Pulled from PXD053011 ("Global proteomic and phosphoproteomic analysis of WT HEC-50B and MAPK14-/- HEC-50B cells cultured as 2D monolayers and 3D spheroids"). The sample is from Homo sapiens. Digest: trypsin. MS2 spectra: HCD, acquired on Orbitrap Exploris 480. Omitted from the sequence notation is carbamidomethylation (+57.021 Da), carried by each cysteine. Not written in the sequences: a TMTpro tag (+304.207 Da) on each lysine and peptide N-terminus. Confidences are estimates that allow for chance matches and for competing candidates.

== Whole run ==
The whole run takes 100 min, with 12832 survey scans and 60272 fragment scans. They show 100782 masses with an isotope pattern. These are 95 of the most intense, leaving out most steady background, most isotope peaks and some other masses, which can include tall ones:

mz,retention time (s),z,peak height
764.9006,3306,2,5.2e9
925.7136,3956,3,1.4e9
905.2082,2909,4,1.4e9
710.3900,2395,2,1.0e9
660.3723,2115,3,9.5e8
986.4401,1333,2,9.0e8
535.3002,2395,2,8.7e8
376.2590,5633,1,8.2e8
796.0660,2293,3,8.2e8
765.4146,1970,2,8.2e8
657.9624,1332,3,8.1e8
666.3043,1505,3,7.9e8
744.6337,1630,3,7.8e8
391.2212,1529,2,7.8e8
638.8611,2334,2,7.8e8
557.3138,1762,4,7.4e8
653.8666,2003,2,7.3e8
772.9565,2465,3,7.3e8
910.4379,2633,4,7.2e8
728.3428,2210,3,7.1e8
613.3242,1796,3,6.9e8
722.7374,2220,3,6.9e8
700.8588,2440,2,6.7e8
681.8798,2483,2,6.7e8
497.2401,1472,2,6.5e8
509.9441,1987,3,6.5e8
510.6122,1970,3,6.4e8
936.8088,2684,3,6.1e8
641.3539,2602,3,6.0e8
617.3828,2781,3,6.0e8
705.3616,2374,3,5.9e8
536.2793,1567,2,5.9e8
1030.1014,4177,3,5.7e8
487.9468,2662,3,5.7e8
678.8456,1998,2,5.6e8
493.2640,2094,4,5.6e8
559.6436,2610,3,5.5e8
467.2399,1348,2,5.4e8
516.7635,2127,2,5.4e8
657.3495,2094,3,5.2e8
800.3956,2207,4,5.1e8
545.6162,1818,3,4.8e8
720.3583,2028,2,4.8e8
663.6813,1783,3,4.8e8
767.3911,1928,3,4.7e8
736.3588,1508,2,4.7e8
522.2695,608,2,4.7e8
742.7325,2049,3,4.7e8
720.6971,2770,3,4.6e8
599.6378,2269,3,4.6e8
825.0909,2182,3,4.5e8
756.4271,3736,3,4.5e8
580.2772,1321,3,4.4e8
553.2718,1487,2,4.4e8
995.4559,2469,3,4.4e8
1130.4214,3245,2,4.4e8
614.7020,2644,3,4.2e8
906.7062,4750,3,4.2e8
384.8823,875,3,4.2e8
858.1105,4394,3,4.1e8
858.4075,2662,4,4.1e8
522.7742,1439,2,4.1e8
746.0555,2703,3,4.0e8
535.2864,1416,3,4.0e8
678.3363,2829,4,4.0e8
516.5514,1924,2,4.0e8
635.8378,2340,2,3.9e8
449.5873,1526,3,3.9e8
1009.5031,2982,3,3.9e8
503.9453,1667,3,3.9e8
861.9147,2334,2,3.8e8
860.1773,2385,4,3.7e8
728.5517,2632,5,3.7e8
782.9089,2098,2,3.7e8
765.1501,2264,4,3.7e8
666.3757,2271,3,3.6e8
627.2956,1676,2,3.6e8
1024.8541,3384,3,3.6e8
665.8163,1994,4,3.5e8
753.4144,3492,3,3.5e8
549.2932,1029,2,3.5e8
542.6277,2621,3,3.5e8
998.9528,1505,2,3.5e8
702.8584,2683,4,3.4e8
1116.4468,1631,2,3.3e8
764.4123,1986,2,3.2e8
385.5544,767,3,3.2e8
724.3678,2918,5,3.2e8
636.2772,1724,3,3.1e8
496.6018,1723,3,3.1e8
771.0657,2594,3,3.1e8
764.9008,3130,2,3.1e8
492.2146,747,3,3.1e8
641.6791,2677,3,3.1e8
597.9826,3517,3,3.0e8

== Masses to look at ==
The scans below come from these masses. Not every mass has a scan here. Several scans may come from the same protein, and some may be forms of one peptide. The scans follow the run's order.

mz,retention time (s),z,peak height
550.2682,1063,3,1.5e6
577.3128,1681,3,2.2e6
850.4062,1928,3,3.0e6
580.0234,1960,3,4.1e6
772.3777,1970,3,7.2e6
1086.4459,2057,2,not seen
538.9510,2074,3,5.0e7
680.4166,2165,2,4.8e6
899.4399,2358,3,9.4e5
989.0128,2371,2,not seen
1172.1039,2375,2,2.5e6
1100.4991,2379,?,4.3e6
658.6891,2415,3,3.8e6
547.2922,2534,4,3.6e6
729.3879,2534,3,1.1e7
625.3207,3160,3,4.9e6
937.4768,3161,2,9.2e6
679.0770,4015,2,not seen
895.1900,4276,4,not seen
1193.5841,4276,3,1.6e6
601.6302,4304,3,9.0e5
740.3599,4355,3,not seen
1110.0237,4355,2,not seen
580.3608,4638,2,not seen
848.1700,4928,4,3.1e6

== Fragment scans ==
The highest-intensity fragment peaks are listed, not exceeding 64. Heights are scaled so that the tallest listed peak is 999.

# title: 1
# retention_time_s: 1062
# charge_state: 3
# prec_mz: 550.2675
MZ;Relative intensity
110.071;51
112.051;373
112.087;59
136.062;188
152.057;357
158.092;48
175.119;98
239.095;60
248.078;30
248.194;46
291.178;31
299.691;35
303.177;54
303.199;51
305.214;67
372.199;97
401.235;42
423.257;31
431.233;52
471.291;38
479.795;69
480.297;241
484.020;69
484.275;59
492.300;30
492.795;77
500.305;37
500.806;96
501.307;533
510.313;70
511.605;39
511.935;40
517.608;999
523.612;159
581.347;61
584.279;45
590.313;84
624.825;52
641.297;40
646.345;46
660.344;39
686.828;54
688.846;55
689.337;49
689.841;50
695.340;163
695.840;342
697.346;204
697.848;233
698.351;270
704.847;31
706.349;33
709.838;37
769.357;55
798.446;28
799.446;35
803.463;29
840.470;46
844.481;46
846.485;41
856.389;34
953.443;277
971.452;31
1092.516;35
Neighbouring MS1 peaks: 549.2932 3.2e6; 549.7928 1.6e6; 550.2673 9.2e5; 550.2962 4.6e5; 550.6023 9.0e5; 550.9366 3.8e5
Likeliest peptide: HRPSAGGPDS[Phospho]AGR, confident, 99%
Protein: 1-phosphatidylinositol 4,5-bisphosphate phosphodiesterase beta-3 (PLCB3, Q01970)
Assigned peaks:
immonium H 110.071
immonium R-NH3 112.087
y1-NH3 158.092
y1 175.119
b2-NH3++ 291.178
b2++ 299.691
y3 303.177
tag ion 305.214
y4-H3PO4 372.199
b7++ 484.275
precursor-H3PO4+++ 517.608
b2-NH3 581.347
y6-H3PO4 584.279
b9++ 590.313
b10-H3PO4++ 624.825
y7-H3PO4 641.297
b11-H3PO4++ 660.344
b12-H3PO4++ 688.846
y9-H3PO4 769.357
y10-H3PO4 856.389
y11-H3PO4 953.443

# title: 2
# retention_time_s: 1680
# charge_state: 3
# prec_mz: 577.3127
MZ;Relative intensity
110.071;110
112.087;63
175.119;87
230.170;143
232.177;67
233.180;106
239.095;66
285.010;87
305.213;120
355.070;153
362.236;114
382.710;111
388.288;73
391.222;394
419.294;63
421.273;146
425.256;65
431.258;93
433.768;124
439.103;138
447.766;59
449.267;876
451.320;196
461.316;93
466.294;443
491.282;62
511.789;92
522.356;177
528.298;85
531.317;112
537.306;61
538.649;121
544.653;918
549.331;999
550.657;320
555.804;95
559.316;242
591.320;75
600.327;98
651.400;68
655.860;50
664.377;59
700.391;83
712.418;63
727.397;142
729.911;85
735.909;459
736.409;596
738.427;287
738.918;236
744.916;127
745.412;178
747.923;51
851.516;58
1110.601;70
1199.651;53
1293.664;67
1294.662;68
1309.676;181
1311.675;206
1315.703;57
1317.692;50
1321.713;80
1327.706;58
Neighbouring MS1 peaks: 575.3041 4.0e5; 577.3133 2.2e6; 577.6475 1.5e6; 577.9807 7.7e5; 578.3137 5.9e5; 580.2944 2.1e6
Likeliest peptide: RHNS[Phospho]ISEAK, confident, 99%
Protein: 1-phosphatidylinositol 4,5-bisphosphate phosphodiesterase beta-3 (PLCB3, Q01970)
Assigned peaks:
immonium H 110.071
immonium R-NH3 112.087
tag ion 305.213
b4-H3PO4++ 391.222
b5-H3PO4++ 447.766
y1 451.320
b1 461.316
b6-H3PO4++ 491.282
y2 522.356
precursor-H3PO4+++ 544.653
b7-H3PO4++ 555.804
b8-H3PO4++ 591.320
y3 651.400
b3 712.418
y4 738.427
y5 851.516
b7-H3PO4 1110.601

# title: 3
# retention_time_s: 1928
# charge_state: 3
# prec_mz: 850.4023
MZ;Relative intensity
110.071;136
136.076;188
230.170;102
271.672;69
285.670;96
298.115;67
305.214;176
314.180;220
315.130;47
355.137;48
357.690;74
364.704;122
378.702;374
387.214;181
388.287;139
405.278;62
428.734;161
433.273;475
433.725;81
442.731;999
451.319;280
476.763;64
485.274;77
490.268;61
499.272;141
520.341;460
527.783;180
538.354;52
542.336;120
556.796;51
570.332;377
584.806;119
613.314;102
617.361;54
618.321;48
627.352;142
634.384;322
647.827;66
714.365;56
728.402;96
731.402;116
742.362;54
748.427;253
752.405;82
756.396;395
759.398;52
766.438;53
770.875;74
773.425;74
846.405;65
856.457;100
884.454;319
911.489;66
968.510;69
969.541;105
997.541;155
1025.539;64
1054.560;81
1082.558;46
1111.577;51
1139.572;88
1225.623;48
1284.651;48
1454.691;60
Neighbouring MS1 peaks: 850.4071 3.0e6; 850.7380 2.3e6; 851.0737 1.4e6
Likeliest peptide: QHGEQLGGGGSGGGGYNNS[Phospho]K, confident, 99%
Protein: Pumilio homolog 1 (PUM1, Q14671)
Assigned peaks:
immonium H 110.071
immonium Y 136.076
b2++ 285.670
tag ion 305.214
b3++ 314.180
int. GEQ 315.130
b4++ 378.702
a1 405.278
b1 433.273
b5-H2O++ 433.725
b5++ 442.731
y1 451.319
b6-H2O++ 490.268
b6++ 499.272
y2-H3PO4 520.341
b7++ 527.783
a2 542.336
b2 570.332
b9++ 584.806
b10++ 613.314
y2 618.321
b3 627.352
y3-H3PO4 634.384
b11-H2O++ 647.827
a4 728.402
b14++ 742.362
y4-H3PO4 748.427
b4 756.396
b15++ 770.875
y4 846.405
a5 856.457
b5 884.454
y5-H3PO4 911.489
y6-H3PO4 968.510
a6 969.541
b6 997.541
y7-H3PO4 1025.539
b7 1054.560
y8-H3PO4 1082.558
b8 1111.577
y9-H3PO4 1139.572
b10 1225.623
y14-H3PO4 1454.691

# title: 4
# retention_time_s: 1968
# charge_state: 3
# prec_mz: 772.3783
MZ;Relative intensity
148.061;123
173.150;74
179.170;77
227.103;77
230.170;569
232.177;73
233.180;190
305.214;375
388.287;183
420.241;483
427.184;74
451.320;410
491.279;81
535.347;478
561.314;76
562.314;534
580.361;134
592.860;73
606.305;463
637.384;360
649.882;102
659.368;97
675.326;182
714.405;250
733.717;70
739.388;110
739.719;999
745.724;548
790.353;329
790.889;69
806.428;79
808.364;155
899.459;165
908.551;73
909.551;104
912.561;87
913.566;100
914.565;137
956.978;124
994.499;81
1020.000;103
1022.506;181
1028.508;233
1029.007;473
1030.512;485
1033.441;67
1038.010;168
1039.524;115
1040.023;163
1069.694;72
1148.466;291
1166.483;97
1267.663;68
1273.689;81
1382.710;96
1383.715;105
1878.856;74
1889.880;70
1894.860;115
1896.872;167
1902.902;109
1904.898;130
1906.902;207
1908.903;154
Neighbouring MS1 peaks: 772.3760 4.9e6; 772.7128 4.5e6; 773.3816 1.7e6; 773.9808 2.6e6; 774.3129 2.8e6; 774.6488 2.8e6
Likeliest peptide: DADS[Phospho]DENDKGEK, confident, 99%
Protein: Pumilio homolog 1 (PUM1, Q14671)
Assigned peaks:
tag ion 305.214
b1 420.241
y1 451.320
b2 491.279
y4++ 535.347
y2 580.361
y5++ 592.860
b3 606.305
y3 637.384
y6++ 649.882
b4-H3PO4 675.326
y7++ 714.405
precursor-H3PO4+++ 739.719
b5-H3PO4 790.353
b9-H3PO4++ 790.889
y9-H3PO4++ 806.428
y11-H3PO4++ 899.459
b7-H3PO4 1033.441
y4 1069.694
b8-H3PO4 1148.466
y11-NH3 1878.856

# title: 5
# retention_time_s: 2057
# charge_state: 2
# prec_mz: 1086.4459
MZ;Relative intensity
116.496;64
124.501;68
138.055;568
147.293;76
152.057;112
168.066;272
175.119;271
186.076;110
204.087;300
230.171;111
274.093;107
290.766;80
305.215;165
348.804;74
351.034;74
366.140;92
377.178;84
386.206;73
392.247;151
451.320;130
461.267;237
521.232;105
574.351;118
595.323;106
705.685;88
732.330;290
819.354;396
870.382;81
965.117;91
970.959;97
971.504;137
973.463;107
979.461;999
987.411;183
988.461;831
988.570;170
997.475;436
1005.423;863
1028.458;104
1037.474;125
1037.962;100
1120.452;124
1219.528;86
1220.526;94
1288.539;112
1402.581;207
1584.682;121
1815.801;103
Likeliest peptide: SS[Phospho]INS[Phospho]VDGESPNGSSDR, fairly confident, 95%
Protein: TBC1 domain family member 23 (TBC1D23, Q9NUY8)
Assigned peaks:
y1 175.119
tag ion 305.215
y3 377.178
b1 392.247
b2-H3PO4 461.267
y5 521.232
b3-H3PO4 574.351
y7 732.330
y8 819.354
y10-H2O 987.411
y10 1005.423
y11 1120.452
y12 1219.528
y12 iso1 1220.526
y13-H3PO4 1288.539
y14-H3PO4 1402.581

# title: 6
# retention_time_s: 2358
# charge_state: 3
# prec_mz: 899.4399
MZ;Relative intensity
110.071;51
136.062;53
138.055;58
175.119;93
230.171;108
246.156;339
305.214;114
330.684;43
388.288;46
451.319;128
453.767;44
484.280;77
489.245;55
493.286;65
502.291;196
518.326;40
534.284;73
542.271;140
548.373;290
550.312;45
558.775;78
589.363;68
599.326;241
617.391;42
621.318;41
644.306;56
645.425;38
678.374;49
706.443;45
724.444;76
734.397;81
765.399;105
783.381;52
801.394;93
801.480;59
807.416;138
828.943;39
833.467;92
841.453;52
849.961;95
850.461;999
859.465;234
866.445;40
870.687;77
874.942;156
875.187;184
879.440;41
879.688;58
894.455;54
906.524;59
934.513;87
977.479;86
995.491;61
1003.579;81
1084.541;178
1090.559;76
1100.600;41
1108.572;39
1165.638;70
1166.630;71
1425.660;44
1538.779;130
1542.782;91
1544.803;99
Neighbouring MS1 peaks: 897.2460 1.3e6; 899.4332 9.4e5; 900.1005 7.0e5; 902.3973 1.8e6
Likeliest peptide: SASQESTLSDDST[Phospho]PPSSSPK, tentative, 50%; else SASQESTLSDDS[Phospho]TPPSSSPK, doubtful, 25%; else SASQESTLS[Phospho]DDSTPPSSSPK, doubtful, 5%; else something else, doubtful, 20%
Localization is not certain.
Protein: Sterile alpha motif domain-containing protein 14 (SAMD14, Q8IZD0), if the peptide is right
Assigned peaks for the first candidate:
tag ion 305.214
y1 451.319
y6++ 453.767
y7-H2O++ 493.286
y7++ 502.291
y2 548.373
b3 550.312
y3-H2O 617.391
b4 678.374
b5 807.416
b6 894.455
y6 906.524
b7-H2O 977.479
b7 995.491
y7 1003.579
b8-H2O 1090.559
b8 1108.572
b11 1425.660

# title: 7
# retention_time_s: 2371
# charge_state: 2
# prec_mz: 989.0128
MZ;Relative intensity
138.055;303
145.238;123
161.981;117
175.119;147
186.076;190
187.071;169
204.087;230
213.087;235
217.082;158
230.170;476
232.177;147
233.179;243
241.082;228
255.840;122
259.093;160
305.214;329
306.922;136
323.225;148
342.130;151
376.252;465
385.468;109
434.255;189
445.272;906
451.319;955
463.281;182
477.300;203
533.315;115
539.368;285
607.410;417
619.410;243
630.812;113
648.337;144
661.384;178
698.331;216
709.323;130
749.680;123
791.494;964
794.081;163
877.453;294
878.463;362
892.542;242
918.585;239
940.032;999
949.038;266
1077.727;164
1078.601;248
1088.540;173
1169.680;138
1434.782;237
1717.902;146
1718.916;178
Likeliest peptide: AS[Phospho]PSTAGETPSGVK, fairly confident, 90%; else ASPS[Phospho]TAGETPSGVK, doubtful, 5%
Localization is not certain.
Protein: Translation initiation factor eIF2B subunit delta (EIF2B4, Q9UI10)
Assigned peaks for the first candidate:
int. GE 187.071
tag ion 305.214
b1 376.252
b2-H3PO4 445.272
y1 451.319
y3 607.410
b4-H2O 709.323
y5 791.494
y6 892.542
precursor-H3PO4++ 940.032
y8 1078.601
y12 1434.782

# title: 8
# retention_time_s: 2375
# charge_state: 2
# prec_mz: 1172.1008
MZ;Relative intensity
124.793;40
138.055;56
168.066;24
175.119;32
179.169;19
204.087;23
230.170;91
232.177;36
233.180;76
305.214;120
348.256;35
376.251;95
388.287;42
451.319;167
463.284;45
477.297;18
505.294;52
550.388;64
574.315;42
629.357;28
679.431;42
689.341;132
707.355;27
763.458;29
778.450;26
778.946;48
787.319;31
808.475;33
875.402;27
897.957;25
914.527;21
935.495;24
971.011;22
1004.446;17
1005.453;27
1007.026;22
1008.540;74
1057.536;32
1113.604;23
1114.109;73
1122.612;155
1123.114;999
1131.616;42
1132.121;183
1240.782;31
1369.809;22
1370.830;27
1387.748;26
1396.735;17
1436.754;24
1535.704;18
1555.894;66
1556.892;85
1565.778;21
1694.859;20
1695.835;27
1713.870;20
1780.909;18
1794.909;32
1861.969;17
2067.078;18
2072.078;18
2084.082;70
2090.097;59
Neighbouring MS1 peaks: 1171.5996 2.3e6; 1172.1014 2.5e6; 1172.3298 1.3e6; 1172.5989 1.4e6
Likeliest peptide: AES[Phospho]DGEEKEEVK via the M+1 peak, confident, 99%
Protein: Small subunit processome component 20 homolog (UTP20, O75691)
Assigned peaks:
tag ion 305.214
a1 348.256
b1 376.251
y1 451.319
a2 477.297
b2 505.294
y2 550.388
b3-H3PO4 574.315
y3 679.431
b4-H3PO4 689.341
y8++ 778.450
y8++ iso1 778.946
b4 787.319
y4 808.475
b6-H3PO4 875.402
b7-H3PO4 1004.446
b7-H3PO4 iso1 1005.453
precursor-H3PO4++ 1122.612
precursor-H3PO4++ iso1 1123.114
y5 1240.782
y6 1369.809
b8-H3PO4 1436.754
y8 1555.894
y8 iso1 1556.892
b9-H3PO4 1565.778

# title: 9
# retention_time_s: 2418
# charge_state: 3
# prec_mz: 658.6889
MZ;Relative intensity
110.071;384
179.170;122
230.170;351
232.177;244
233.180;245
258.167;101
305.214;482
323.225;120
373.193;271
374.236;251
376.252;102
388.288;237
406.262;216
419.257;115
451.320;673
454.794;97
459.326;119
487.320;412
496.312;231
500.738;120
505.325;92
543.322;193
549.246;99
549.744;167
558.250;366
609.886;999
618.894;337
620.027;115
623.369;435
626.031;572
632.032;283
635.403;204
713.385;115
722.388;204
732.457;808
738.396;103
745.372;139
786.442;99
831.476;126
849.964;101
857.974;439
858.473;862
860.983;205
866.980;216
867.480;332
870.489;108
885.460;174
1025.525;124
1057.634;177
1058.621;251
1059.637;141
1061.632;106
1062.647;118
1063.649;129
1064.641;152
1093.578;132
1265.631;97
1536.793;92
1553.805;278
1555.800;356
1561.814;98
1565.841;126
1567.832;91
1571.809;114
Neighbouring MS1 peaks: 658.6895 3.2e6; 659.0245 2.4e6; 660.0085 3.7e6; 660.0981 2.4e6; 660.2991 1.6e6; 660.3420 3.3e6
Likeliest peptide: NKGT[Phospho]FDGDK, confident, 99%
Protein: Pumilio homolog 1 (PUM1, Q14671)
Assigned peaks:
tag ion 305.214
b1 419.257
y1 451.320
b3++ 454.794
b4-H3PO4++ 496.312
y3 623.369
precursor-H3PO4+++ 626.031
b8-H3PO4++ 713.385
y4 738.396
y5 885.460
y7-H3PO4 1025.525
y8 1555.800

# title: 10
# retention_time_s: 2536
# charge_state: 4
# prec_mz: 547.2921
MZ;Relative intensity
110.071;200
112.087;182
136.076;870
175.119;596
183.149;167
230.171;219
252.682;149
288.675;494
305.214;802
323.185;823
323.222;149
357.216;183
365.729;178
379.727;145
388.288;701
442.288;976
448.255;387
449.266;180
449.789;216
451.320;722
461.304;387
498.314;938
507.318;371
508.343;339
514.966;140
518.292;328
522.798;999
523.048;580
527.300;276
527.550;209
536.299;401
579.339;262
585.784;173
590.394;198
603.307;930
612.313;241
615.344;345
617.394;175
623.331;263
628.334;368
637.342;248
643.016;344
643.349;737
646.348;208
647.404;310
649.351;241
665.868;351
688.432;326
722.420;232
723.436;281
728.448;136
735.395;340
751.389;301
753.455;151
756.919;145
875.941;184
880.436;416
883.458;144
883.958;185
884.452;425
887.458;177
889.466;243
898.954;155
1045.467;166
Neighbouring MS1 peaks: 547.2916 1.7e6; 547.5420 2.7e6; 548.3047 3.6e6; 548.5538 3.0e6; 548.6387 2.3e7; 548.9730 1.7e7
Likeliest peptide: RDS[Phospho]LTGSSDLYKR, confident, 99%
Protein: Pumilio homolog 1 (PUM1, Q14671)
Assigned peaks:
immonium R-NH3 112.087
immonium Y 136.076
y1 175.119
b2++ 288.675
tag ion 305.214
b3-H3PO4++ 323.185
b4-H3PO4++ 379.727
y4++ 442.288
precursor-H3PO4++++ 522.798
precursor-H3PO4++++ iso1 523.048
y2-NH3 590.394
b9-H3PO4++ 603.307
y8++ 615.344
y9++ 665.868
y3-NH3 753.455
y11-H3PO4++ 756.919

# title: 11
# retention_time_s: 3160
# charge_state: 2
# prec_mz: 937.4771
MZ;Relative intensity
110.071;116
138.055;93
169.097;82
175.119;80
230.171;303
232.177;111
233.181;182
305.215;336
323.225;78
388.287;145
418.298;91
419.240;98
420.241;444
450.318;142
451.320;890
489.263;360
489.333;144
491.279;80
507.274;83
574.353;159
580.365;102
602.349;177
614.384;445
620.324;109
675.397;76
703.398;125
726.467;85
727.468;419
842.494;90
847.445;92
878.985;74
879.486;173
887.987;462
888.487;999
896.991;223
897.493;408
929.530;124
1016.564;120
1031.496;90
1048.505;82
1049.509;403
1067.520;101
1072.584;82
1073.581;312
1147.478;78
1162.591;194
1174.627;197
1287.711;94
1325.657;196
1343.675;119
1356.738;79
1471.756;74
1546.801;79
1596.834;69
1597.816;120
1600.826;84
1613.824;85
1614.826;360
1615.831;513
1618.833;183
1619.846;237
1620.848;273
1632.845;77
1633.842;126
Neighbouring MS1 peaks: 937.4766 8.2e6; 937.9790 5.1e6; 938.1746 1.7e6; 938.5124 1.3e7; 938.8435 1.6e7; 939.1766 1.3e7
Likeliest peptide: DS[Phospho]LTGSSDLYK, confident, 98%
Protein: Pumilio homolog 1 (PUM1, Q14671)
Assigned peaks:
tag ion 305.215
b1 420.241
y1 451.320
b2-H3PO4 489.263
b3-H3PO4 602.349
y2 614.384
b4-H3PO4 703.398
y3 727.468
y4 842.494
b6-H3PO4 847.445
precursor-H3PO4++ 888.487
y5 929.530
y6 1016.564
b8-H3PO4 1049.509
y7 1073.581
b8 1147.478
b9-H3PO4 1162.591
y8 1174.627
y9 1287.711
b10-H3PO4 1325.657
y10-H3PO4 1356.738

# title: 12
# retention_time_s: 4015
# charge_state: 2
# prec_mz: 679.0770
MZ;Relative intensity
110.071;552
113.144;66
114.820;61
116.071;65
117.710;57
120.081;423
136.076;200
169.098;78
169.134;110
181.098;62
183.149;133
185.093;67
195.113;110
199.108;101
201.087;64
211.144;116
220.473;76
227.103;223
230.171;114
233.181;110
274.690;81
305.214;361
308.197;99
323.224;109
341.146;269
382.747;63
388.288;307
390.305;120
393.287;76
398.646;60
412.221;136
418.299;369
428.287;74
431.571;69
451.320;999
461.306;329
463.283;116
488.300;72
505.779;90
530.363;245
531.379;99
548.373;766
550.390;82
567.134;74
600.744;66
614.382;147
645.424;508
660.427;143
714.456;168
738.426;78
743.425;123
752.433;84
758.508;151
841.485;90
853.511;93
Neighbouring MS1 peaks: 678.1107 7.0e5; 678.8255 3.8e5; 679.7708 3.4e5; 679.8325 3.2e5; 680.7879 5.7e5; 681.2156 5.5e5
Likeliest peptide: no peptide assigned

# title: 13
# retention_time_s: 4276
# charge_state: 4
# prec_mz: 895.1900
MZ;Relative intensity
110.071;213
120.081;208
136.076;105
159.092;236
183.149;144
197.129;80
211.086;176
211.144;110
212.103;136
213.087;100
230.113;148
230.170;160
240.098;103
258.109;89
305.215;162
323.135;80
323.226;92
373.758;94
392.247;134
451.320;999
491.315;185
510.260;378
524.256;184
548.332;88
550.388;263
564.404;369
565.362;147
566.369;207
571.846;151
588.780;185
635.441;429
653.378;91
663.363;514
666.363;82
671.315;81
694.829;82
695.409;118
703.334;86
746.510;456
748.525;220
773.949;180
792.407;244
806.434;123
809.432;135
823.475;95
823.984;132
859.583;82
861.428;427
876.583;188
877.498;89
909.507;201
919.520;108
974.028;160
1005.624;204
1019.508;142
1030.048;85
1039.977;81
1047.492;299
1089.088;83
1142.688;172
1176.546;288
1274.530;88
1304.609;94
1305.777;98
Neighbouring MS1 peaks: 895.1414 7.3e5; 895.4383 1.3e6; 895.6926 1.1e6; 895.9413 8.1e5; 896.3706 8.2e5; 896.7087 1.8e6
Likeliest peptide: SVGDES[Phospho]WEQTQEGDVGALYHEQLALK, confident, 99%
Protein: Small subunit processome component 20 homolog (UTP20, O75691)
Assigned peaks:
immonium H 110.071
immonium Y 136.076
immonium W 159.092
int. QT-H2O 212.103
int. QT 230.113
int. EQ-H2O 240.098
int. EQ 258.109
tag ion 305.215
b1 392.247
y1 451.320
b2 491.315
b3 548.332
y2 564.404
y7++ 571.846
y3 635.441
y8++ 653.378
b4 663.363
y4 748.525
y11++ 773.949
b5 792.407
b6-H3PO4 861.428
y5 876.583
y14++ 909.507
y15++ 974.028
y6 1005.624
y7 1142.688
b8-H3PO4 1176.546
b8 1274.530
b9-H3PO4 1304.609

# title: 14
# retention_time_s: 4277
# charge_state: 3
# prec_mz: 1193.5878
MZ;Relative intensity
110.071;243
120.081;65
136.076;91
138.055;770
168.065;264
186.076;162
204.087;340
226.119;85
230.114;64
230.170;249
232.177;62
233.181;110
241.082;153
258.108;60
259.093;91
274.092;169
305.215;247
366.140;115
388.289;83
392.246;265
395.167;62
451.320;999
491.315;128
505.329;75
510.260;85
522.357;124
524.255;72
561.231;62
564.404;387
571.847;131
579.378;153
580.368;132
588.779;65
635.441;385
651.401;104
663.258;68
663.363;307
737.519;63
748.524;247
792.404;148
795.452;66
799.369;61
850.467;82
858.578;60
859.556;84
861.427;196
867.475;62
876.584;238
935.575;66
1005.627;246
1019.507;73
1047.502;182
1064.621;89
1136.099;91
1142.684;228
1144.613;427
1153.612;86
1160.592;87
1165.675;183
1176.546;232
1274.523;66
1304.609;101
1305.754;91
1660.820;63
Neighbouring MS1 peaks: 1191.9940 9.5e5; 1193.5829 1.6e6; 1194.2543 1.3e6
Likeliest peptide: SVGDES[Phospho]WEQTQEGDVGALYHEQLALK via the M+1 peak, confident, 98%
Protein: Small subunit processome component 20 homolog (UTP20, O75691)
Assigned peaks:
immonium H 110.071
immonium Y 136.076
int. QT 230.114
int. EQ 258.108
tag ion 305.215
b1 392.246
int. HEQ 395.167
y1 451.320
b2 491.315
y2 564.404
y7++ 571.847
y3 635.441
b4 663.363
y4 748.524
b5 792.404
y5-NH3 859.556
b6-H3PO4 861.427
y5 876.584
y6 1005.627
b7-H3PO4 1047.502
y7 1142.684
precursor-H3PO4+++ 1160.592
b8-H3PO4 1176.546
b8 1274.523
b9-H3PO4 1304.609
y8 1305.754

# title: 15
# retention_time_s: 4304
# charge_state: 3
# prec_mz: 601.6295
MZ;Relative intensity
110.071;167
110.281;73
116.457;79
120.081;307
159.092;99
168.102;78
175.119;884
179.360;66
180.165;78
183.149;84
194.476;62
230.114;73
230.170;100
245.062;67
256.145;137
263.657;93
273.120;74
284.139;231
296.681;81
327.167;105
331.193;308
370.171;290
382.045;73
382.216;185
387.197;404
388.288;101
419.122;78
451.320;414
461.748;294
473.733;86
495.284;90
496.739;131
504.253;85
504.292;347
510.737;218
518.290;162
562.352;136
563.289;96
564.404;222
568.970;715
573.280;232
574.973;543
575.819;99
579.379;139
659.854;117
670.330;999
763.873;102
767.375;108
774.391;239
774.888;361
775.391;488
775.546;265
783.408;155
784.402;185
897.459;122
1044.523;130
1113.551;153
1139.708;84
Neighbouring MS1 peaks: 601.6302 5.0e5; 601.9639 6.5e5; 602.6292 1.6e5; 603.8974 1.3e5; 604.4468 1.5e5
Likeliest peptide: RMS[Phospho]FNLPWPDR, confident, 99%
Protein: TBC1 domain family member 23 (TBC1D23, Q9NUY8)
Assigned peaks:
immonium F 120.081
immonium W 159.092
y1 175.119
int. PW-CO 256.145
y2-NH3 273.120
int. PW 284.139
b2++ 296.681
b3-H3PO4++ 331.193
y3-NH3 370.171
y3 387.197
b5-H3PO4++ 461.748
b5++ 510.737
b6-H3PO4++ 518.290
precursor-H3PO4+++ 568.970
y4 573.280
b8-H3PO4++ 659.854
y5 670.330
y6 783.408
y7 897.459
y8 1044.523
y9-H3PO4 1113.551

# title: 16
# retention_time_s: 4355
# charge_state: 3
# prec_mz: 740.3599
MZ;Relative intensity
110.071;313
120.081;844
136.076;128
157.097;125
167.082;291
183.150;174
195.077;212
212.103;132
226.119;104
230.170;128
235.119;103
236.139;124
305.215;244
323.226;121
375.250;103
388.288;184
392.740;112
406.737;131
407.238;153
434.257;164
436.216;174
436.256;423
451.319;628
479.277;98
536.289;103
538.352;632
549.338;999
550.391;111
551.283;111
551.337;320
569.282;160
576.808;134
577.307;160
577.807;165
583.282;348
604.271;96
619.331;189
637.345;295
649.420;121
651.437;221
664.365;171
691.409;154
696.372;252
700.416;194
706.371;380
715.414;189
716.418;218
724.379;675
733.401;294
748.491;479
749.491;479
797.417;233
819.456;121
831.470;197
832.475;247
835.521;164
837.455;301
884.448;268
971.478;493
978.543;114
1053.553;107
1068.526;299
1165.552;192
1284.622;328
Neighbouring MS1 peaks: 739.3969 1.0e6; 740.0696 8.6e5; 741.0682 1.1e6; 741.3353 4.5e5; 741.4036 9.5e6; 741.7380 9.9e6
Likeliest peptide: SSASSLFS[Phospho]PSSTLFSSSR, confident, 99%
Protein: Pumilio homolog 1 (PUM1, Q14671)
Assigned peaks:
immonium F 120.081
tag ion 305.215
y4 436.216
b2 479.277
y11-H3PO4++ 569.282
y5 583.282
b4-H2O 619.331
b4 637.345
y6 696.372
b5-H2O 706.371
b5 724.379
y7 797.417
b6-H2O 819.456
b6 837.455
y8 884.448
y9 971.478
b8-H3PO4 1053.553
y10 1068.526
y12-H3PO4 1284.622

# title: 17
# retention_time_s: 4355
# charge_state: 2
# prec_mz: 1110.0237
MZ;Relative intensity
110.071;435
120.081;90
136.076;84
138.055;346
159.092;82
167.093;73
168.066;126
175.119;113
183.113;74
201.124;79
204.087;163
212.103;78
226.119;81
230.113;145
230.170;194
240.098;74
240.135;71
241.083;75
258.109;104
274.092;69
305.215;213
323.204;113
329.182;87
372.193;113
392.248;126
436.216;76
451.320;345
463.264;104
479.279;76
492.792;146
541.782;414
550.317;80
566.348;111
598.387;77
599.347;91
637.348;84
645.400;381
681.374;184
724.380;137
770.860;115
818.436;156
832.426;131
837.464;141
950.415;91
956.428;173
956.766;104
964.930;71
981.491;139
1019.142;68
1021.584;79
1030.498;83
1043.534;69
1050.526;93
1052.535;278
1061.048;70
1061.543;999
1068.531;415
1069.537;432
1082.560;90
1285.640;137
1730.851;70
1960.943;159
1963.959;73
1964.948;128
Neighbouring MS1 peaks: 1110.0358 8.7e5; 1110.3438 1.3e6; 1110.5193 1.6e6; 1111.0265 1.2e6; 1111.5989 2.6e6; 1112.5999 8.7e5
The same neutral mass as scan 16, in a different charge state and at about the same time. Shared peaks include that scan's b2, b4, b5, b6, y4 and y10.
Likeliest peptide: SSASSLFS[Phospho]PSSTLFSSSR, fairly confident, 90%
Protein: Pumilio homolog 1 (PUM1, Q14671)
Assigned peaks:
immonium F 120.081
y1 175.119
tag ion 305.215
b1 392.248
y4 436.216
b2 479.279
b3 550.317
b4 637.348
b5 724.380
b6 837.464
y10-H2O 1050.526
precursor-H3PO4++ 1061.048
y10 1068.531
y10 iso1 1069.537

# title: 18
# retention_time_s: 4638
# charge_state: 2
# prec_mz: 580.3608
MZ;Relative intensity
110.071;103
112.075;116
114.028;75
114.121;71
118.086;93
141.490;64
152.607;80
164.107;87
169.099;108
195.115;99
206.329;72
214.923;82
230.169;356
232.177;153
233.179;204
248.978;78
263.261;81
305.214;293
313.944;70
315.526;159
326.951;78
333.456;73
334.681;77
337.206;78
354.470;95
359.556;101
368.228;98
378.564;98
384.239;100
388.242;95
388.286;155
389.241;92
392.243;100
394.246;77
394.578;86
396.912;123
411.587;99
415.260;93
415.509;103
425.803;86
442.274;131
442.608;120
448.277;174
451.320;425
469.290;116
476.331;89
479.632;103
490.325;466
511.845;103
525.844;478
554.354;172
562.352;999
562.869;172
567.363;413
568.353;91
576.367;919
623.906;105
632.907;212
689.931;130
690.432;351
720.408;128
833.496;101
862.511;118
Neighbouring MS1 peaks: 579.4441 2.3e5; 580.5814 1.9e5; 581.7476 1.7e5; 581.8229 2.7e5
Likeliest peptide: no confident match

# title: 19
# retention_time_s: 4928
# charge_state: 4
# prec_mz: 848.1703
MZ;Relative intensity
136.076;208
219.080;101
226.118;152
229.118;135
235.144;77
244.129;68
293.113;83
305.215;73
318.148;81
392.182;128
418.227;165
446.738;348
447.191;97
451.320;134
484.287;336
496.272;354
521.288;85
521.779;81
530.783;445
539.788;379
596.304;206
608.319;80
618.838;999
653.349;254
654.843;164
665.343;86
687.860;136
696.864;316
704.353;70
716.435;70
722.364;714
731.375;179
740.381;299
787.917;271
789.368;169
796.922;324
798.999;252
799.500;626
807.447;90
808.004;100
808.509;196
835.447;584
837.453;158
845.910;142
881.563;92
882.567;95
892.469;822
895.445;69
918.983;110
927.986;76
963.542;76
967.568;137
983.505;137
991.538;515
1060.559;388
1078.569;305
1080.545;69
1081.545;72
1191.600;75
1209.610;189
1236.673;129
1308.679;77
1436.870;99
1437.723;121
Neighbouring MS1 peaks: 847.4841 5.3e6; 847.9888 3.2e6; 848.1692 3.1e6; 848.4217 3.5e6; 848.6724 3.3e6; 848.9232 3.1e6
Likeliest peptide: SESGGLGVSMVEYVLSSS[Phospho]PGDSCLRK, confident, 98%
Protein: Pumilio homolog 1 (PUM1, Q14671)
Assigned peaks:
immonium Y 136.076
int. SM 219.080
int. GVS-H2O 226.118
int. VE 229.118
int. GVS 244.129
int. EY 293.113
tag ion 305.215
int. VSM 318.148
int. VEY 392.182
int. SMVE 447.191
y1 451.320
y5++ 484.287
b2 521.288
b3 608.319
y8++ 618.838
y9-H3PO4++ 653.349
b4 665.343
y10-H3PO4++ 696.864
b5-H2O 704.353
b5 722.364
y11-H3PO4++ 740.381
y11++ 789.368
y12-H3PO4++ 796.922
a6 807.447
b6 835.447
y12++ 845.910
b7 892.469
y13++ 895.445
y14-H3PO4++ 927.986
a8 963.542
y5 967.568
b8 991.538
b9-H2O 1060.559
b9 1078.569
b10-H2O 1191.600
b10 1209.610
y8 1236.673
b11 1308.679
b12 1437.723

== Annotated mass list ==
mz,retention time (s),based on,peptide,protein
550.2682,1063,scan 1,HRPSAGGPDS[Phospho]AGR,PLCB3
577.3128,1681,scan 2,RHNS[Phospho]ISEAK,PLCB3
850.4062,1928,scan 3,QHGEQLGGGGSGGGGYNNS[Phospho]K,PUM1
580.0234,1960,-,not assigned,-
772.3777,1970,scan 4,DADS[Phospho]DENDKGEK,PUM1
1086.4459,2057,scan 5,SS[Phospho]INS[Phospho]VDGESPNGSSDR,TBC1D23
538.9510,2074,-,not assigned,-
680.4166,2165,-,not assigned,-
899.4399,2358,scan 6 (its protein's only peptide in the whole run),SASQESTLSDDST[Phospho]PPSSSPK (only a guess),"SAMD14, if the peptide is right (rests on one peptide)"
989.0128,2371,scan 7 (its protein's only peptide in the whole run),AS[Phospho]PSTAGETPSGVK (site uncertain),EIF2B4 (rests on one peptide)
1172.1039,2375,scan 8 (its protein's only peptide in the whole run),AES[Phospho]DGEEKEEVK via the M+1 peak,UTP20 (rests on one peptide)
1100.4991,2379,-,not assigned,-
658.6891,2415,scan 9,NKGT[Phospho]FDGDK,PUM1
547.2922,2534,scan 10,RDS[Phospho]LTGSSDLYKR,PUM1
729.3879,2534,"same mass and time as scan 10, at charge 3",RDS[Phospho]LTGSSDLYKR,PUM1
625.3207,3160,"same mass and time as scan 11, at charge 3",DS[Phospho]LTGSSDLYK,PUM1
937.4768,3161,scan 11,DS[Phospho]LTGSSDLYK,PUM1
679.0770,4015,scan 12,not assigned,-
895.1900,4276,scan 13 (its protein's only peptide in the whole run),SVGDES[Phospho]WEQTQEGDVGALYHEQLALK,UTP20 (rests on one peptide)
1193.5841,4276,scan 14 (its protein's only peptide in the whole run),SVGDES[Phospho]WEQTQEGDVGALYHEQLALK via the M+1 peak,UTP20 (rests on one peptide)
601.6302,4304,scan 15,RMS[Phospho]FNLPWPDR,TBC1D23
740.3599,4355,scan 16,SSASSLFS[Phospho]PSSTLFSSSR,PUM1
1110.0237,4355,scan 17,SSASSLFS[Phospho]PSSTLFSSSR,PUM1
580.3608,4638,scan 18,not assigned,-
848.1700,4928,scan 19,SESGGLGVSMVEYVLSSS[Phospho]PGDSCLRK,PUM1

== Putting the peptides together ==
- Scans 1 and 2: 2 peptides of 1-phosphatidylinositol 4,5-bisphosphate phosphodiesterase beta-3 (PLCB3, Q01970). These scans cover residues 471-483 and 1102-1110 of its 1234 residues.
- Scans 3, 4, 9, 10, 11, 16, 17 and 19: 7 peptides of Pumilio homolog 1 (PUM1, Q14671). These scans cover residues 88-107, 212-237, 244-255, 257-265, 707-719 and 799-816 of its 1186 residues.
- Scans 5 and 15: 2 peptides of TBC1 domain family member 23 (TBC1D23, Q9NUY8). These scans cover residues 465-481 and 518-528 of its 699 residues.
- Scans 8, 13 and 14: 2 peptides of Small subunit processome component 20 homolog (UTP20, O75691). These scans cover residues 783-808 and 2599-2610 of its 2785 residues.